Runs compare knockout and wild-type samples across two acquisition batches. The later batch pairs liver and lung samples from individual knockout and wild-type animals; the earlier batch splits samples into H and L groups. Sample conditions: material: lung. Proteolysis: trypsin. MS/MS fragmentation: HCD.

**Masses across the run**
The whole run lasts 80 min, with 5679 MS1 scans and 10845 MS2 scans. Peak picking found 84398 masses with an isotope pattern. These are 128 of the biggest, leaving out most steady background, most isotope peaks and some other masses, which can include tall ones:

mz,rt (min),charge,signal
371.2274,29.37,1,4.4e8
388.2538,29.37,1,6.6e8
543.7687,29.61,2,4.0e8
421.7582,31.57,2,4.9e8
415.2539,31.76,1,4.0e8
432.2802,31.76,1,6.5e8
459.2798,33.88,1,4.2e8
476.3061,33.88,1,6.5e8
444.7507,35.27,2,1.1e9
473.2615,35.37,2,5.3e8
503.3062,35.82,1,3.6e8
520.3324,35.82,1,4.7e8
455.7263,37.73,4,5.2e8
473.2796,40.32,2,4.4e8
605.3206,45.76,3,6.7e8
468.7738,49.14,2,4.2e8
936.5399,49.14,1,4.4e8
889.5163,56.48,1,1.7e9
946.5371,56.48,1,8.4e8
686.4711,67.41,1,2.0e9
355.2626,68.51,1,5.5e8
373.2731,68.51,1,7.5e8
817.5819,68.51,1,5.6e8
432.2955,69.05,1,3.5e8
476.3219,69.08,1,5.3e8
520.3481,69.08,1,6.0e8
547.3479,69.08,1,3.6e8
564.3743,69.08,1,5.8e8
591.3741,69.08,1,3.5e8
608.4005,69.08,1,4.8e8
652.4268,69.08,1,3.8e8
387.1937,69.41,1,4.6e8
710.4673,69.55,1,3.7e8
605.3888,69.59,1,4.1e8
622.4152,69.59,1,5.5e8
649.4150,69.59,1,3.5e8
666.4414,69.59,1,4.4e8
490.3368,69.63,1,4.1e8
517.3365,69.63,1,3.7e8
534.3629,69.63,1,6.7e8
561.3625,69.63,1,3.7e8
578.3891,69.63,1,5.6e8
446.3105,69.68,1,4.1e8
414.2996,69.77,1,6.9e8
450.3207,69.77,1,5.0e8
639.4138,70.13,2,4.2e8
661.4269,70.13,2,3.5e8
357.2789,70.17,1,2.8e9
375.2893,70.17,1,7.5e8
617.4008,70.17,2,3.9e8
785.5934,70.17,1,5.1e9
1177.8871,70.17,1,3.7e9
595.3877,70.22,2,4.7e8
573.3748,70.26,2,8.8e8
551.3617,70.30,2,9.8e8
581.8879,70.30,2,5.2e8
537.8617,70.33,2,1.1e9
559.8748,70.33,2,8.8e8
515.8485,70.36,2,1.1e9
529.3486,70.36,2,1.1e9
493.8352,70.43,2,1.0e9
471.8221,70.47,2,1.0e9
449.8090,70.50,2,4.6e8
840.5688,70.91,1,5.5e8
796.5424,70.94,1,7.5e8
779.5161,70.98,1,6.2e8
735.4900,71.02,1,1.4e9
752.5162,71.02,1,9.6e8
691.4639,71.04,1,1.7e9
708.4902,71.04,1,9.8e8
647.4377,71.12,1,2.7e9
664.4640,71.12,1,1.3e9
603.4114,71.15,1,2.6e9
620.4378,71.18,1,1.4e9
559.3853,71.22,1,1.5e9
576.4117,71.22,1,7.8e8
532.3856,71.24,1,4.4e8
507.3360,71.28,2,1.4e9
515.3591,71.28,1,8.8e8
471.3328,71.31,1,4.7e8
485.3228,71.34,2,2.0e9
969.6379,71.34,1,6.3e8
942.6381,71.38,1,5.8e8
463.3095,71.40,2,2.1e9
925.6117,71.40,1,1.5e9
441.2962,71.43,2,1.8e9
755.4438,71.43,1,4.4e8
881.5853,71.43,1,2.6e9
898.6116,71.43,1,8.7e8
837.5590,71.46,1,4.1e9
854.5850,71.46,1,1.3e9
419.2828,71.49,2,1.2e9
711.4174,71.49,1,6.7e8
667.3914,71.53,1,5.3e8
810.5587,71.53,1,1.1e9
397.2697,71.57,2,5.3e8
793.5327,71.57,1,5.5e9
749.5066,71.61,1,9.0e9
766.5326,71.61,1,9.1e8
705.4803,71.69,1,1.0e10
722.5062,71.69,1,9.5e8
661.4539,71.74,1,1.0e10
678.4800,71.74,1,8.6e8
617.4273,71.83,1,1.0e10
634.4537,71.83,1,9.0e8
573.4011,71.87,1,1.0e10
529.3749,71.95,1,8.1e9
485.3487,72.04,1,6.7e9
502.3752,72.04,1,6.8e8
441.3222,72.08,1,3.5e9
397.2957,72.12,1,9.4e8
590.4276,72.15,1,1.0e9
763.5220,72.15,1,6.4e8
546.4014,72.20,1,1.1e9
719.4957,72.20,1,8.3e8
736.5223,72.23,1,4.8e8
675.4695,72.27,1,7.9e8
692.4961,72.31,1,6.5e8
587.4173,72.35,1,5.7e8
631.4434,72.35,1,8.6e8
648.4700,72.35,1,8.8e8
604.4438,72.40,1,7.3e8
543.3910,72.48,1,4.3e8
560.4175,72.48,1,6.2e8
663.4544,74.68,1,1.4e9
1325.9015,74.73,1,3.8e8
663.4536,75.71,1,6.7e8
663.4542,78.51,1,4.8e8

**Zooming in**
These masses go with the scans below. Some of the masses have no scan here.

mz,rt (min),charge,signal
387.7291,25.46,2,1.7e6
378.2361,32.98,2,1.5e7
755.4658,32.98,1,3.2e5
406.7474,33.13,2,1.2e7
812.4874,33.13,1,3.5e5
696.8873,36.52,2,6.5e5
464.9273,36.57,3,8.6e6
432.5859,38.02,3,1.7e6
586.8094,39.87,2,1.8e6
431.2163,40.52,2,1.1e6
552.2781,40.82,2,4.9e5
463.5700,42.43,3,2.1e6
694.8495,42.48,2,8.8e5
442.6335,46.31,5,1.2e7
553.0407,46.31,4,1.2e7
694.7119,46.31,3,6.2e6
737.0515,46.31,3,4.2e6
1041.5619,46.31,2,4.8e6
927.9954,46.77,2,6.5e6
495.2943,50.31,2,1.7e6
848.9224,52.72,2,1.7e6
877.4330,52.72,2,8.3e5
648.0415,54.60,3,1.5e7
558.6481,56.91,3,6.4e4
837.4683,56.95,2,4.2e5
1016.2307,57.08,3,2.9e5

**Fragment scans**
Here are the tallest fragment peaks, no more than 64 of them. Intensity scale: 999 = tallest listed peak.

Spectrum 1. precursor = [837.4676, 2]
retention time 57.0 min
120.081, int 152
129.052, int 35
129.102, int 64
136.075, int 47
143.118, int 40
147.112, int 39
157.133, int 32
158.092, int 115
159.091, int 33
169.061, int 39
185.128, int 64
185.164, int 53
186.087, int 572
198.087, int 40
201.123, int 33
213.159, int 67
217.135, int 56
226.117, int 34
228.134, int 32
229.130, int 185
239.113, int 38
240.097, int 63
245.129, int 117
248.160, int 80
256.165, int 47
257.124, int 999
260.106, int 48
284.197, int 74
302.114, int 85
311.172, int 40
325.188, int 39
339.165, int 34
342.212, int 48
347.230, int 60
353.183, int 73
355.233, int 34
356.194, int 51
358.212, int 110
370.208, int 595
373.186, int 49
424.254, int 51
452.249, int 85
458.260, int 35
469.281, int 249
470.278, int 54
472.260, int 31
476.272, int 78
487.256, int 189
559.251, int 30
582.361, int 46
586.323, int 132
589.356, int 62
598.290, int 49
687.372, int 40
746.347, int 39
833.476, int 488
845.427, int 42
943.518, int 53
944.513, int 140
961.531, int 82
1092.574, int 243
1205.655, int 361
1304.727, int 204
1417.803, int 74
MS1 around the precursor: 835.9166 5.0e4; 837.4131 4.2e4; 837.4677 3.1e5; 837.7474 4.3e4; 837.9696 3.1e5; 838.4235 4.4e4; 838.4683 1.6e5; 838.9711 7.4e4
Assigned peaks: y1 = 147.112; y2 = 248.160; y3 = 347.230; y4 = 476.272; y5 = 589.356; y7 = 833.476; y8 = 961.531; y9 = 1092.574; y10 = 1205.655; y11 = 1304.727; y12 = 1417.803; b2 = 186.087; b3 = 257.124; b4 = 370.208; b5 = 469.281; b6 = 582.361; y1-H2O = 129.102; y4-H2O = 458.260; y8-H2O = 943.518; y8-NH3 = 944.513; y8-H2O^2 = 472.260; b2-NH3 = 169.061; b3-H2O = 239.113; b3-NH3 = 240.097; b4-NH3 = 353.183; b5-NH3 = 452.249; a2 = 158.092; a3 = 229.130; a4 = 342.212; internal AL-CO = 157.133; internal AL = 185.128; internal LV-CO = 185.164; internal VT = 201.123; internal LV = 213.159; internal PF-CO = 217.135; internal QP = 226.117; internal PF = 245.129; internal AAL = 256.165; internal MQ = 260.106; internal ALV = 284.197; internal AALV = 355.233; internal PFL = 358.212; internal QPF = 373.186; internal PFLE = 487.256; internal PFLEV = 586.323; internal PFLEVT = 687.372; imm. F = 120.081
Likeliest peptide: NAALVIMQPFLEVTK
Est. probability: 99%
Not ruled out: -

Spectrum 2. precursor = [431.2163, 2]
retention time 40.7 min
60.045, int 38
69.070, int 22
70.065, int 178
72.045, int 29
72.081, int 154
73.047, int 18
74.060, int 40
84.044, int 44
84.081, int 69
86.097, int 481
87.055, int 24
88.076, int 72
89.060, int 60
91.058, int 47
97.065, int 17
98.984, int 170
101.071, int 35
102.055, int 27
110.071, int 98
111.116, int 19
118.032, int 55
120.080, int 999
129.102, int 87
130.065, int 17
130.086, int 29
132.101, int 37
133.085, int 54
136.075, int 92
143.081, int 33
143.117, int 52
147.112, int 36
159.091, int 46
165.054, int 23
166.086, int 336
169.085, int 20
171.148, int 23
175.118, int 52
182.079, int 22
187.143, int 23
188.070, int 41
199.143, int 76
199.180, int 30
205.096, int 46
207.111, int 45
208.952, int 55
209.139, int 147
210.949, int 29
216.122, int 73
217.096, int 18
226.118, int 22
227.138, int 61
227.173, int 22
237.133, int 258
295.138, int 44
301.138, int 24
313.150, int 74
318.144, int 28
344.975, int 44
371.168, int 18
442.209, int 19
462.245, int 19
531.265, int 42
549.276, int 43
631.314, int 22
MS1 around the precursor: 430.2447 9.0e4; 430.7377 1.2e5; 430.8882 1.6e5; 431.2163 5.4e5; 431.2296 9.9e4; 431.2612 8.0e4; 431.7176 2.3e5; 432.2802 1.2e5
Assigned peaks: y1 = 166.086; y2 = 313.150; b2 = 237.133; b5 = 462.245; b6 = 549.276; b6-H2O = 531.265; a2 = 209.139; internal PGA = 226.118; imm. S = 60.045; imm. P = 70.065; imm. V = 72.081; imm. H = 110.071; imm. F = 120.080
Likeliest peptide: HVPGASFF
Est. probability: 90%
Not ruled out: -

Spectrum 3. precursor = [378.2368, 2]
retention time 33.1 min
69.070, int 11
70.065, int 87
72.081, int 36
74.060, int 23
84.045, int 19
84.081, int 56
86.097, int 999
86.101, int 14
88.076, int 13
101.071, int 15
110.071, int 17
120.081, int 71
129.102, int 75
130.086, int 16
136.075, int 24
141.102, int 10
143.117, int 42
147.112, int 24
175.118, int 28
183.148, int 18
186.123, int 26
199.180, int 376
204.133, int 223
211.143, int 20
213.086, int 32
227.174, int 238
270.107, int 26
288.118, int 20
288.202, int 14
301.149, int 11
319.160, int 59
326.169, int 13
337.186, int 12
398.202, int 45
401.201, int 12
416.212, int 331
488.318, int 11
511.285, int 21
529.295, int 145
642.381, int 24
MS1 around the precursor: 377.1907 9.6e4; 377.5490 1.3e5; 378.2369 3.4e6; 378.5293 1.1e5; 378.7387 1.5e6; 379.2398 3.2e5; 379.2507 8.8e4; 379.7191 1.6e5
Assigned peaks: y1 = 147.112; y2 = 204.133; y3 = 319.160; y4 = 416.212; y5 = 529.295; y6 = 642.381; b2 = 227.174; y1-H2O = 129.102; y1-NH3 = 130.086; y2-H2O = 186.123; y3-H2O = 301.149; y4-H2O = 398.202; y5-H2O = 511.285; a2 = 199.180; internal IP-CO = 183.148; internal IP = 211.143; internal PD = 213.086; internal PDG = 270.107; internal IPD = 326.169; imm. P = 70.065; imm. K-NH3 = 84.081; imm. L/I = 86.097
Likeliest peptide: LLIPDGK
Est. probability: 99%
Not ruled out: -

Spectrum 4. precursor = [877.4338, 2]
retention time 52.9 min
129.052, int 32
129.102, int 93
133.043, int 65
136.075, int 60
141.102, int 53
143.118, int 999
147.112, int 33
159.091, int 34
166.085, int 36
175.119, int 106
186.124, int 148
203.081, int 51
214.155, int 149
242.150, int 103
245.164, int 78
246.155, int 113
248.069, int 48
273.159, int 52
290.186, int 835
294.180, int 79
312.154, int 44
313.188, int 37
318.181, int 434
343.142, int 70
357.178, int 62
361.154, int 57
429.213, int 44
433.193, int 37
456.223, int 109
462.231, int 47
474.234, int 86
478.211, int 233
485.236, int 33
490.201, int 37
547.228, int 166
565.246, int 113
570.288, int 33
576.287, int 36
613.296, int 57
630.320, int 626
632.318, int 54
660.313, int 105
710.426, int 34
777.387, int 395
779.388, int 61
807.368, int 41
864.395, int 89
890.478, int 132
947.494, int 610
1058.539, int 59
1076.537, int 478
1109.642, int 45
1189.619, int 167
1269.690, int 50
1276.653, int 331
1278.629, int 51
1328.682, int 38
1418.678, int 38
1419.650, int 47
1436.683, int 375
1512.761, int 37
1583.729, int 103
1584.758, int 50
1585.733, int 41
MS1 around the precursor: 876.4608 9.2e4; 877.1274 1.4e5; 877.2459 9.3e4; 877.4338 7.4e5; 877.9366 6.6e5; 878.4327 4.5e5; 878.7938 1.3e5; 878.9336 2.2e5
Assigned peaks: y1 = 175.119; y2 = 246.155; y4 = 462.231; y6 = 630.320; y7 = 777.387; y8 = 890.478; y9 = 947.494; y10 = 1076.537; y11 = 1189.619; y12 = 1276.653; y13 = 1436.683; b2 = 318.181; b3 = 478.211; b4 = 565.246; b6 = 807.368; b7 = 864.395; y6-NH3 = 613.296; y13-H2O = 1418.678; y13-NH3 = 1419.650; b4-H2O = 547.228; b5-H2O = 660.313; a1 = 143.118; a2 = 290.186; internal C(cam)S = 248.069; internal C(cam)SL-H2O = 343.142; internal C(cam)SL = 361.154; imm. C(cam) = 133.043
Likeliest peptide: (cam)-LFC(cam)SLEGLFPASEAR
Est. probability: 65%
Not ruled out: -

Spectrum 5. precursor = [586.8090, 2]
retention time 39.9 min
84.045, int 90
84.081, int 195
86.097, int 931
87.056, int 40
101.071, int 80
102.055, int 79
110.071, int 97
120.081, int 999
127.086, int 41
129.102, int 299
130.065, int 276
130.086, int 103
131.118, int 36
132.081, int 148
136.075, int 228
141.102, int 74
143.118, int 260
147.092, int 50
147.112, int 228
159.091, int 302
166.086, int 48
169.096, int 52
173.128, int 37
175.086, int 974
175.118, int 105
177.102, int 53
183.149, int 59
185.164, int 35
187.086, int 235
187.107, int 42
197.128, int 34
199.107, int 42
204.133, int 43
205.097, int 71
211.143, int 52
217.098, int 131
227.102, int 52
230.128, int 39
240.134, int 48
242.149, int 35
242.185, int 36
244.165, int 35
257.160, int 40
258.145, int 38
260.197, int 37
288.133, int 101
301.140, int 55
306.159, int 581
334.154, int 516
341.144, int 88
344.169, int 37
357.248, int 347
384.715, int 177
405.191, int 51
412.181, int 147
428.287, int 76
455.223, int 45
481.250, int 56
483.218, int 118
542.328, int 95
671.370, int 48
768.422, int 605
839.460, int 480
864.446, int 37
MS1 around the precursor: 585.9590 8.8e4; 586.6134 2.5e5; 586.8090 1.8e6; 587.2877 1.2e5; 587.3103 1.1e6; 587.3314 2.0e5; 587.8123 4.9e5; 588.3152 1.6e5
Assigned peaks: y1 = 147.112; y2 = 260.197; y3 = 357.248; y4 = 428.287; y5 = 542.328; y6 = 671.370; y7 = 768.422; y7^2 = 384.715; y8 = 839.460; b2 = 334.154; b3 = 405.191; y1-H2O = 129.102; y1-NH3 = 130.086; y2-H2O = 242.185; a2 = 306.159; internal AP-CO = 141.102; internal AP = 169.096; internal PL-CO = 183.149; internal PE-CO = 199.107; internal PL = 211.143; internal PE = 227.102; internal PEN = 341.144; internal APEN = 412.181; imm. E-H2O = 84.045; imm. K-NH3 = 84.081; imm. L/I = 86.097; imm. N = 87.056; imm. E = 102.055; imm. F = 120.081; imm. W = 159.091
Likeliest peptide: FWAPENAPLK
Est. probability: 99%
Not ruled out: -

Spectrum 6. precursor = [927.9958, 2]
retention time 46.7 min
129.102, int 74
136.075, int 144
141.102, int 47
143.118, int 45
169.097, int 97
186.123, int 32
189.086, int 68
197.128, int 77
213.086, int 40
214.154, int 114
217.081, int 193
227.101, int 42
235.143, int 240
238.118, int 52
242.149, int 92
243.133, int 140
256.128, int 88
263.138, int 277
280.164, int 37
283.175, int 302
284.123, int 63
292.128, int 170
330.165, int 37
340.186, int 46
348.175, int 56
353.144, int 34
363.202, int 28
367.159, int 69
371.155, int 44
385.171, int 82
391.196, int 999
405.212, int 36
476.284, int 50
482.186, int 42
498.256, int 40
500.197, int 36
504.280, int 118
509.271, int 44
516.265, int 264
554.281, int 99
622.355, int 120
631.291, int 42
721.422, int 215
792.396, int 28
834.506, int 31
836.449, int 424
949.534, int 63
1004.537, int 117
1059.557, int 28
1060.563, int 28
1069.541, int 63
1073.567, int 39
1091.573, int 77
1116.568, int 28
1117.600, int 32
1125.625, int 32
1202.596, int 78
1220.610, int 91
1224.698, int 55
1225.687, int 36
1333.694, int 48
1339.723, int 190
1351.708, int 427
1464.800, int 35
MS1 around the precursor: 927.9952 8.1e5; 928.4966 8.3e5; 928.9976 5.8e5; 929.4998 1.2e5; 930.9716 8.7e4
Assigned peaks: y3 = 348.175; y5 = 516.265; y6 = 631.291; y10 = 1069.541; y13 = 1351.708; y14 = 1464.800; b2 = 263.138; b3 = 391.196; b4 = 504.280; b10 = 1125.625; b11 = 1224.698; b12 = 1339.723; y2-H2O = 243.133; y3-H2O = 330.165; y5-H2O = 498.256; y13-H2O = 1333.694; a2 = 235.143; a3 = 363.202; a4 = 476.284; internal PA-CO = 141.102; internal PA = 169.097; internal GK = 186.123; internal SE-CO = 189.086; internal DP = 213.086; internal QI-CO = 214.154; internal SE = 217.081; internal PE = 227.101; internal PAS-H2O = 238.118; internal QI = 242.149; internal PAS = 256.128; internal PGK = 283.175; internal DPA = 284.123; internal YQ = 292.128; internal PEI = 340.186; internal DPAS = 371.155; internal PASE = 385.171; internal YQI = 405.212; internal PGKPE = 509.271; internal PEIVD = 554.281; internal PGKPEI = 622.355; imm. Y = 136.075
Likeliest peptide: VYQIPGKPEIVDPASEL
Est. probability: 99%
Not ruled out: -

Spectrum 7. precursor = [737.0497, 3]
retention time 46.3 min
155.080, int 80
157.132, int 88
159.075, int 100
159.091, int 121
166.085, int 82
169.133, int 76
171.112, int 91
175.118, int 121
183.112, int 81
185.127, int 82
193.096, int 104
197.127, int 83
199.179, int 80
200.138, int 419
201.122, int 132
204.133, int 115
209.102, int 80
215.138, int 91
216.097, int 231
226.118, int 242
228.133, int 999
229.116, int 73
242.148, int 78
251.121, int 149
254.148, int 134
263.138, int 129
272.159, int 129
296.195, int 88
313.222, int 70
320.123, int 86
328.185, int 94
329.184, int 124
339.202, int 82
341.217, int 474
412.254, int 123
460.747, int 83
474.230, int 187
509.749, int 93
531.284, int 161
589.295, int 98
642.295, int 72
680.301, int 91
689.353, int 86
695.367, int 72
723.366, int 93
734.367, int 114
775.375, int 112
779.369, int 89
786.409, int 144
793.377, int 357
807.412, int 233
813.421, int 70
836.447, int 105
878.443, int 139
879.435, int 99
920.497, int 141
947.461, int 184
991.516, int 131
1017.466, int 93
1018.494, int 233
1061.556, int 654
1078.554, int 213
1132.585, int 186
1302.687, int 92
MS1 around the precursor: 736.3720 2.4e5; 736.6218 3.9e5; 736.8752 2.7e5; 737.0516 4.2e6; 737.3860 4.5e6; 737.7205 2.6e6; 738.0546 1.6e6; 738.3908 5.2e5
Assigned peaks: y7 = 807.412; y8 = 920.497; y8^2 = 460.747; y9 = 991.516; y10 = 1078.554; b7 = 680.301; b8 = 793.377; b10 = 947.461; b10^2 = 474.230; b11 = 1018.494; b11^2 = 509.749; y10-NH3 = 1061.556; y13-NH3 = 1302.687; b8-H2O = 775.375; internal PGA = 226.118; internal GAL = 242.148; internal ALS-H2O = 254.148; internal ALS = 272.159; internal LPGA = 339.202
Likeliest peptide: AAGHLDDLPGALSALSDLHAHK
Est. probability: 90%
Not ruled out: -

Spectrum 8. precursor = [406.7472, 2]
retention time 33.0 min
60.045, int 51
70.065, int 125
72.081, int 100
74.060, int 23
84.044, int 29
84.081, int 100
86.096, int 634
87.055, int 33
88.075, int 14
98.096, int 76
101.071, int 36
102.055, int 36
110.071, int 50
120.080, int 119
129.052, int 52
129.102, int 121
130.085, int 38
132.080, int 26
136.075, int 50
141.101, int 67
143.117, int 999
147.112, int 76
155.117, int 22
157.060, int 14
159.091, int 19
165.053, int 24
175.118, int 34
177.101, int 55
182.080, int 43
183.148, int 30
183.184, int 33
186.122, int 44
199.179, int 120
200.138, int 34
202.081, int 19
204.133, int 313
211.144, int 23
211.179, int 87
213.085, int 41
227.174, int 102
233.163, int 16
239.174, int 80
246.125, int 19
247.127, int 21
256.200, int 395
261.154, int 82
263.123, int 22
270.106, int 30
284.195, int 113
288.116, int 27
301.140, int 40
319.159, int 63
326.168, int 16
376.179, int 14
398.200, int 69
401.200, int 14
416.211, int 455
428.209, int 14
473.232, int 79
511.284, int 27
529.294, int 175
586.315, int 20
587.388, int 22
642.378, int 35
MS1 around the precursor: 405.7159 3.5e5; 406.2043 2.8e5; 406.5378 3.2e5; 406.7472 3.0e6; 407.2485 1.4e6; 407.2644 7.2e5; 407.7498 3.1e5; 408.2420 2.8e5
Against scan 3, the neutral mass is about 57.02 Da heavier. The peaks in common include scan 3's y1, y2, y3, y4, y5 and y6. Moved by the same mass: that scan's b2 to 284.195.
Assigned peaks: y1 = 147.112; y2 = 204.133; y3 = 319.159; y4 = 416.211; y5 = 529.294; y6 = 642.378; b2 = 284.195; y1-H2O = 129.102; y1-NH3 = 130.085; y2-H2O = 186.122; y4-H2O = 398.200; y5-H2O = 511.284; a1 = 143.117; a2 = 256.200; internal IP-CO = 183.148; internal LI-CO = 199.179; internal IP = 211.144; internal PD = 213.085; internal LI = 227.174; internal PDG = 270.106; internal IPD = 326.168; imm. P = 70.065; imm. K-NH3 = 84.081; imm. L/I = 86.096
Likeliest peptide: (cam)-LLIPDGK
Est. probability: 90%
Not ruled out: -

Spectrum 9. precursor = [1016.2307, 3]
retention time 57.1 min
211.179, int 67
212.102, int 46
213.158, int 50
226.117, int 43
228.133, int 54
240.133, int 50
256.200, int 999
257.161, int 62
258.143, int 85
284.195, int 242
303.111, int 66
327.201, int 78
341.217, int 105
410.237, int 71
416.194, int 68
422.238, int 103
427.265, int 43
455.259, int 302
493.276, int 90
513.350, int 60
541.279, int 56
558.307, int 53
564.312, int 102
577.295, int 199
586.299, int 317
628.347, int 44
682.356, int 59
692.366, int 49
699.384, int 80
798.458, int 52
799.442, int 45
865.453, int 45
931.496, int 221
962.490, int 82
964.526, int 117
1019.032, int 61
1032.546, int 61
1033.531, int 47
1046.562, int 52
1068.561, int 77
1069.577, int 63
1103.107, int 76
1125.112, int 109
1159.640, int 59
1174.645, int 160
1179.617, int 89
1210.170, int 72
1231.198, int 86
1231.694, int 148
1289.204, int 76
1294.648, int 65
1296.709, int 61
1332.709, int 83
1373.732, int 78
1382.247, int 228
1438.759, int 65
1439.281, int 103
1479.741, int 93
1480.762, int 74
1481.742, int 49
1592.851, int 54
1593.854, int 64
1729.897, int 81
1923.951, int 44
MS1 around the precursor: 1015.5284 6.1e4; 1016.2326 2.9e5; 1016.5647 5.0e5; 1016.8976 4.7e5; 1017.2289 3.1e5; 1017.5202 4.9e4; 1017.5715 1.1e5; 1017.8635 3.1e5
Assigned peaks: y3 = 422.238; y4 = 493.276; y5 = 564.312; y6 = 692.366; y9 = 931.496; y10 = 1032.546; y11 = 1179.617; y12 = 1294.648; y14 = 1479.741; y15 = 1592.851; y16 = 1729.897; y16^2 = 865.453; y18 = 1923.951; y18^2 = 962.490; y19^2 = 1019.032; y20^2 = 1068.561; y21^2 = 1125.112; y22^2 = 1174.645; y23^2 = 1231.198; y24^2 = 1296.709; y26^2 = 1382.247; y27^2 = 1438.759; b2 = 284.195; b3 = 341.217; b4 = 455.259; b5 = 586.299; b6 = 699.384; b7 = 798.458; y2-H2O = 257.161; y2-NH3 = 258.143; y26-NH3^2 = 1373.732; b6-NH3 = 682.356; a2 = 256.200; a4 = 427.265; a5 = 558.307; internal IV = 213.158; internal PAA = 240.133; internal GNM = 303.111; internal LGNM = 416.194; y23^2 M+1 = 1231.694; y15 M+1 = 1593.854
Likeliest peptide: (cam)-LLGNMIVIVLGHHLGKDFTPAAQAAFQK
Est. probability: 85%
Not ruled out: -

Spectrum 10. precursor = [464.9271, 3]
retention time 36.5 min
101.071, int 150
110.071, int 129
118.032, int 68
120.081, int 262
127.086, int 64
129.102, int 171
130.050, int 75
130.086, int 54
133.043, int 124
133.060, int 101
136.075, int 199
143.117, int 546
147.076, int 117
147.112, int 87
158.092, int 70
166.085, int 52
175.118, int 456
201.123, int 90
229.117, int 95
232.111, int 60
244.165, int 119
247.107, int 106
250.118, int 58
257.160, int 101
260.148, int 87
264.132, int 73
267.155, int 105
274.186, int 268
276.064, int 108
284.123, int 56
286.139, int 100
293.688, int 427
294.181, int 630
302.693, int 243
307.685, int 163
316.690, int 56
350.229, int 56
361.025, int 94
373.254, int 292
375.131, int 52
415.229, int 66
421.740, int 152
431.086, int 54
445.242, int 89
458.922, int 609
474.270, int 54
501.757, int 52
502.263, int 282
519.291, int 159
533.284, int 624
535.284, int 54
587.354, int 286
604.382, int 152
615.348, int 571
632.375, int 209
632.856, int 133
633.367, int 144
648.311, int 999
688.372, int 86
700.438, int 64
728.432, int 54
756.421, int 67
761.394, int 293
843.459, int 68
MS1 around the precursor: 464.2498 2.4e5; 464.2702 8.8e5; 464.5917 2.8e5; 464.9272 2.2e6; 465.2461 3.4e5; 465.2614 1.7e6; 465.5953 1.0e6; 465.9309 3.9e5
Assigned peaks: y1 = 175.118; y2 = 274.186; y3 = 373.254; y4 = 533.284; y5 = 648.311; y6 = 761.394; y10^2 = 632.856; b4 = 519.291; b4^2 = 260.148; b5 = 632.375; b5^2 = 316.690; y1-NH3 = 158.092; y2-NH3 = 257.160; b3-NH3 = 445.242; b4-NH3 = 502.263; b5-NH3 = 615.348; b5-H2O^2 = 307.685; b6-NH3 = 728.432; b7-NH3 = 843.459; b7-H2O^2 = 421.740; b8-H2O^2 = 501.757; a1 = 101.071; a2 = 264.132; a5 = 604.382; precursor-H2O^3 = 458.922; internal ID-CO = 201.123; internal ID = 229.117; internal DC(cam) = 276.064; internal DC(cam)V = 375.131; imm. C(cam) = 133.043; imm. Y = 136.075
Likeliest peptide: QYK(me3)GIIDC(cam)VVR
Est. probability: 85%
Not ruled out: -

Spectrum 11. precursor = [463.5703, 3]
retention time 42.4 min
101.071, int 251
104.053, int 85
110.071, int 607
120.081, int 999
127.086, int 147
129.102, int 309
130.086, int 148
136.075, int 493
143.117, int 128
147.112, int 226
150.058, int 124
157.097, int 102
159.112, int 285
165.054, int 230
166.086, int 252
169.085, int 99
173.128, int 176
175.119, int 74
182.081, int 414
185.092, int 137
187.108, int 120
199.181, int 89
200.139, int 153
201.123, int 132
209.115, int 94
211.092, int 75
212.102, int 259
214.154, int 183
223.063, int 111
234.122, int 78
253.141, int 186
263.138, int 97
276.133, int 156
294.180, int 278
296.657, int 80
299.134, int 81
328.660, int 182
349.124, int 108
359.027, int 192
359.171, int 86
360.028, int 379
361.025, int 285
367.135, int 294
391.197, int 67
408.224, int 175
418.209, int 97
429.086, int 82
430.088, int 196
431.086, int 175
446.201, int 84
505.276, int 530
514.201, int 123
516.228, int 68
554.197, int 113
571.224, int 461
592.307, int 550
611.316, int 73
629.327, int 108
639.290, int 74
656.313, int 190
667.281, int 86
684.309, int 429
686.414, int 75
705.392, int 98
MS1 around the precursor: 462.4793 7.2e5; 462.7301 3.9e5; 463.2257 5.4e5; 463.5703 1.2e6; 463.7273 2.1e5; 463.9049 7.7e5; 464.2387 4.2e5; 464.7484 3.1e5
Assigned peaks: y1 = 147.112; y2 = 294.180; y3 = 408.224; y4 = 505.276; y4^2 = 253.141; y5 = 592.307; y5^2 = 296.657; y6 = 705.392; b3 = 367.135; b4 = 514.201; b5 = 571.224; b6 = 684.309; y1-H2O = 129.102; y1-NH3 = 130.086; y3-NH3 = 391.197; b3-H2O = 349.124; b5-NH3 = 554.197; b6-NH3 = 667.281; a6 = 656.313; internal SP-CO = 157.097; internal IS-CO = 173.128; internal SP = 185.092; internal IS = 201.123; internal PN = 212.102; internal SPN = 299.134; internal PNF = 359.171; internal SPNF = 446.201; imm. H = 110.071; imm. F = 120.081
Likeliest peptide: DNHFGLISPNFK
Est. probability: 99%
Not ruled out: -

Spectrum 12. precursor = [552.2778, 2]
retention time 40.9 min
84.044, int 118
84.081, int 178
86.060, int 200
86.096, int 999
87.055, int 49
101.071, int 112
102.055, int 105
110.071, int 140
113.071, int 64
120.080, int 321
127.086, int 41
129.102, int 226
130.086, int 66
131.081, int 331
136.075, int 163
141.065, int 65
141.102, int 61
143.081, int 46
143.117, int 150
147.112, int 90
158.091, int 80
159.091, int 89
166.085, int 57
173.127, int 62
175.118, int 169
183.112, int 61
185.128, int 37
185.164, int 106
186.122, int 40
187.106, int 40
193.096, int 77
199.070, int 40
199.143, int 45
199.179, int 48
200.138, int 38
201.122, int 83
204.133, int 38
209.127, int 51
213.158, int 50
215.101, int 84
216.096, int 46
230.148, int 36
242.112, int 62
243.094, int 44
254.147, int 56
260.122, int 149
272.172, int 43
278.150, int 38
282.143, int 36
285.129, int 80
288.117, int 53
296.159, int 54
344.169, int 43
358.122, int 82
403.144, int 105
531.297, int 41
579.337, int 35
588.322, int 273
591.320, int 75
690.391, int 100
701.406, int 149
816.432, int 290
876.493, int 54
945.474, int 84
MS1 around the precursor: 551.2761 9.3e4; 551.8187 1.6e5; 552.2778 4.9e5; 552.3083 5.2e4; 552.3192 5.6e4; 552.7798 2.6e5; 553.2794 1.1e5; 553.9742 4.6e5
Assigned peaks: y1 = 175.118; y4 = 531.297; y5 = 588.322; y6 = 701.406; y7 = 816.432; y8 = 945.474; b2 = 288.117; b3 = 403.144; y1-NH3 = 158.091; y2-NH3 = 344.169; a1 = 131.081; a2 = 260.122; imm. E-H2O = 84.044; imm. L/I = 86.096; imm. E = 102.055; imm. W = 159.091
Likeliest peptide: (cam)-TEDIGGLWR
Est. probability: 85%
Not ruled out: -

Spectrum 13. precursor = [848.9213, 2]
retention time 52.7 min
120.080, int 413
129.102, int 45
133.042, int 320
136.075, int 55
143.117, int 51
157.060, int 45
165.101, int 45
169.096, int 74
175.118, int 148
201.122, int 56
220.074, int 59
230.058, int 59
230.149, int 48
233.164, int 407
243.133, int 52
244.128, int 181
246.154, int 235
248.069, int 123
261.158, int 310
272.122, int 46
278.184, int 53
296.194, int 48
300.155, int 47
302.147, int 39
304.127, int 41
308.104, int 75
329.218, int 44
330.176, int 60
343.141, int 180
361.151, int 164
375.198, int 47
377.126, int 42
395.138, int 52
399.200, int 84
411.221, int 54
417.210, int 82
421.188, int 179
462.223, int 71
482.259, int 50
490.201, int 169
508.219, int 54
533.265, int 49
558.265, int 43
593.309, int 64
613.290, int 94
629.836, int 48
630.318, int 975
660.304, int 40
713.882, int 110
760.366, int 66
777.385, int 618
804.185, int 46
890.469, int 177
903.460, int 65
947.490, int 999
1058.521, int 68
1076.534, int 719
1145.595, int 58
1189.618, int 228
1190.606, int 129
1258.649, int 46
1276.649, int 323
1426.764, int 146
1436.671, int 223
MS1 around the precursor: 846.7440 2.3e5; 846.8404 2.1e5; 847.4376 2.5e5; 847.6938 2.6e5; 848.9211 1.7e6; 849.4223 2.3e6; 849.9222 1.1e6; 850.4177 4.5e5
Assigned peaks: y1 = 175.118; y2 = 246.154; y3 = 375.198; y4 = 462.223; y5 = 533.265; y6 = 630.318; y7 = 777.385; y8 = 890.469; y9 = 947.490; y10 = 1076.534; y11 = 1189.618; y12 = 1276.649; y13 = 1436.671; b2 = 261.158; b3 = 421.188; b4 = 508.219; y6-NH3 = 613.290; y7-NH3 = 760.366; y10-H2O = 1058.521; a2 = 233.164; internal PA = 169.096; internal SL = 201.122; internal C(cam)S-CO = 220.074; internal C(cam)S-H2O = 230.058; internal LE = 243.133; internal C(cam)S = 248.069; internal LEG = 300.155; internal FC(cam) = 308.104; internal C(cam)SL-H2O = 343.141; internal C(cam)SL = 361.151; internal FC(cam)S-H2O = 377.126; internal FC(cam)S = 395.138; imm. F = 120.080; imm. C(cam) = 133.042
Likeliest peptide: LFC(cam)SLEGLFPASEAR
Est. probability: 99%
Not ruled out: -

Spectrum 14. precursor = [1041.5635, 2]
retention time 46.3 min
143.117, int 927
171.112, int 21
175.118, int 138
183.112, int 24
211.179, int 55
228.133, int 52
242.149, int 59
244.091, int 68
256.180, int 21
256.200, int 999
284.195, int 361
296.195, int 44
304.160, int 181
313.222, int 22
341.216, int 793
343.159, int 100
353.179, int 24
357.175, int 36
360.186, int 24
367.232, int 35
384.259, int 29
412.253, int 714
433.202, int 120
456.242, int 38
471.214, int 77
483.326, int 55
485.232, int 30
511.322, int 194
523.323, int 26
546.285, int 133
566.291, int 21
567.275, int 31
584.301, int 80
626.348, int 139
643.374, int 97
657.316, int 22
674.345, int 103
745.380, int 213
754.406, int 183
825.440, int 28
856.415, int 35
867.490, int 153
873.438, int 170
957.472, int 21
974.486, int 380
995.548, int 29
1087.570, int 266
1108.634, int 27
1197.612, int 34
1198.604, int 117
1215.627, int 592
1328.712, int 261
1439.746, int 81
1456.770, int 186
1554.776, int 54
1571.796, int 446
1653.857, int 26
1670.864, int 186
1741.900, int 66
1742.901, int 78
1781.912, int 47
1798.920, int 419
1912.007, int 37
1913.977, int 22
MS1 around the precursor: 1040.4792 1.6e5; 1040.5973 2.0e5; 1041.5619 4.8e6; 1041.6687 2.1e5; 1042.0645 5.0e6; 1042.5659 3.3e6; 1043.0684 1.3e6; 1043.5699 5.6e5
Assigned peaks: y1 = 175.118; y2 = 304.160; y3 = 433.202; y4 = 546.285; y5 = 674.345; y6 = 745.380; y7 = 873.438; y8 = 974.486; y9 = 1087.570; y10 = 1215.627; y11 = 1328.712; y12 = 1456.770; y13 = 1571.796; y14 = 1670.864; y15 = 1741.900; y16 = 1798.920; y17 = 1912.007; b1 = 171.112; b2 = 284.195; b3 = 341.216; b4 = 412.253; b5 = 511.322; b6 = 626.348; b7 = 754.406; b8 = 867.490; b9 = 995.548; b10 = 1108.634; y5-NH3 = 657.316; y7-NH3 = 856.415; y10-H2O = 1197.612; y10-NH3 = 1198.604; y12-NH3 = 1439.746; y13-NH3 = 1554.776; a1 = 143.117; a2 = 256.200; a3 = 313.222; a4 = 384.259; a5 = 483.326; internal GAV = 228.133; internal QI = 242.149; internal DQ = 244.091; internal VDQ = 343.159; internal DQI = 357.175; internal VDQI = 456.242; internal DQIQ = 485.232; y15 M+1 = 1742.901
Likeliest peptide: (cam)-IIGAVDQIQLTQAQLEER
Est. probability: 90%
Not ruled out: -

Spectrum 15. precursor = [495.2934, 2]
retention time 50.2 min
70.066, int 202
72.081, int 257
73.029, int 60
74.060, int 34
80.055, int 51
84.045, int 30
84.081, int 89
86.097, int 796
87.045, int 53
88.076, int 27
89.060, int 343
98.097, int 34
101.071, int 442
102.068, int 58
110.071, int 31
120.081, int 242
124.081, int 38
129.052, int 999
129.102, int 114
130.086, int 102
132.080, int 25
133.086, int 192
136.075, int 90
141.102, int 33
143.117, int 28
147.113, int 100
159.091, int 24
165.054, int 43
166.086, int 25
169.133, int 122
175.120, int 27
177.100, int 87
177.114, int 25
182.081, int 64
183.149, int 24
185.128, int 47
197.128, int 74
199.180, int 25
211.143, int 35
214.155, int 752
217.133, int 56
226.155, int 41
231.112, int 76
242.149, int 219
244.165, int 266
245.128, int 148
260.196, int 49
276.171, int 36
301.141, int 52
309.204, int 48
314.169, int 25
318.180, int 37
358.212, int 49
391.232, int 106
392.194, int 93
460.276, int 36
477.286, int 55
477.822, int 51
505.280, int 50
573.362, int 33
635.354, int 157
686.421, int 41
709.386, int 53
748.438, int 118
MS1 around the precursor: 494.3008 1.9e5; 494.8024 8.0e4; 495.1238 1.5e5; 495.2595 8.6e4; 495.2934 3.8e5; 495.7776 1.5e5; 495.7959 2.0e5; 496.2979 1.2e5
Assigned peaks: y1 = 147.113; y2 = 244.165; y3 = 391.232; y5 = 635.354; y5^2 = 318.180; y6 = 748.438; b2 = 242.149; y1-H2O = 129.102; y1-NH3 = 130.086; y2-H2O = 226.155; a1 = 101.071; a2 = 214.155; internal LP-CO = 183.149; internal LP = 211.143; internal PF-CO = 217.133; internal PF = 245.128; internal LPF = 358.212; internal PFF = 392.194; internal LPFF = 505.280; imm. P = 70.066; imm. K-NH3 = 84.081; imm. L/I = 86.097; imm. F = 120.081
Likeliest peptide: (cam)-AILPFFPK
Est. probability: 65%
Not ruled out: -

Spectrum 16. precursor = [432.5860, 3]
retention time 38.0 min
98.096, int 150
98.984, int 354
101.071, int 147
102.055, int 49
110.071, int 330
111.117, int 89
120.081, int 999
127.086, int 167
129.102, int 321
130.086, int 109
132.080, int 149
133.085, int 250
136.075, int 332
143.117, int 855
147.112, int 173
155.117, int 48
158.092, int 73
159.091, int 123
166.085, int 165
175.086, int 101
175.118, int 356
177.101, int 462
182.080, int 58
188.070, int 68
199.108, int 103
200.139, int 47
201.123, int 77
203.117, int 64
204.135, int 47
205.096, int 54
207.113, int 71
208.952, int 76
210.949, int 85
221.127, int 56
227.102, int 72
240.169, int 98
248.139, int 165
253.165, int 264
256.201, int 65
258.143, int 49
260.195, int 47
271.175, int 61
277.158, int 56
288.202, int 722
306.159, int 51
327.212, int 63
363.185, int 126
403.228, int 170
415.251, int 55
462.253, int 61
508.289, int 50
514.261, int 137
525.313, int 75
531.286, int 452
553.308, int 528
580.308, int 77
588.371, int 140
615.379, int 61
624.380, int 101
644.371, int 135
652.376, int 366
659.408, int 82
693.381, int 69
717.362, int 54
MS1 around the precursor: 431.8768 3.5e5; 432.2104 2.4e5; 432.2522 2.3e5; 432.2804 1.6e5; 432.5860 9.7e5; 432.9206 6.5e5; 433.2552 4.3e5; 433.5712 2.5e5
Assigned peaks: y1 = 175.118; y2 = 288.202; y3 = 403.228; y4 = 531.286; y5 = 644.371; b2 = 327.212; b4 = 553.308; b4^2 = 277.158; b5 = 652.376; y1-NH3 = 158.092; y2-NH3 = 271.175; y4-NH3 = 514.261; a1 = 143.117; a4 = 525.313; a5 = 624.380; imm. Q = 101.071; imm. E = 102.055
Likeliest peptide: (cam)-LRPEVLQDLR
Est. probability: 65%
Not ruled out: -

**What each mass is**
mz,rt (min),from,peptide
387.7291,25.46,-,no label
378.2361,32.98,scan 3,LLIPDGK
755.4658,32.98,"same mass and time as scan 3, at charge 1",LLIPDGK
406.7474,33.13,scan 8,(cam)-LLIPDGK
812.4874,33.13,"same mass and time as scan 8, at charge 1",(cam)-LLIPDGK
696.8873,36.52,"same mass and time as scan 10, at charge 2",QYK(me3)GIIDC(cam)VVR
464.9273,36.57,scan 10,QYK(me3)GIIDC(cam)VVR
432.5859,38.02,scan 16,(cam)-LRPEVLQDLR (uncertain)
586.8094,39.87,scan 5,FWAPENAPLK
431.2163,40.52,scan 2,HVPGASFF
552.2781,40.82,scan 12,(cam)-TEDIGGLWR
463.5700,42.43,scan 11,DNHFGLISPNFK
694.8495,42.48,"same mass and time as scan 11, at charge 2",DNHFGLISPNFK
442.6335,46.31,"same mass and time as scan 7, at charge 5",AAGHLDDLPGALSALSDLHAHK
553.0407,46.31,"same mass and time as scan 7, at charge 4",AAGHLDDLPGALSALSDLHAHK
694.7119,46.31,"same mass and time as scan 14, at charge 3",(cam)-IIGAVDQIQLTQAQLEER
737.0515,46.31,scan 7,AAGHLDDLPGALSALSDLHAHK
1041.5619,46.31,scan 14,(cam)-IIGAVDQIQLTQAQLEER
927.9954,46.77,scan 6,VYQIPGKPEIVDPASEL
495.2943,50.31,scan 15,(cam)-AILPFFPK (uncertain)
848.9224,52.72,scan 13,LFC(cam)SLEGLFPASEAR
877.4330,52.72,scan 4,(cam)-LFC(cam)SLEGLFPASEAR (uncertain)
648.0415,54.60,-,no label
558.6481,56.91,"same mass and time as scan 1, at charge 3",NAALVIMQPFLEVTK
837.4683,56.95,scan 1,NAALVIMQPFLEVTK
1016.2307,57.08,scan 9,(cam)-LLGNMIVIVLGHHLGKDFTPAAQAAFQK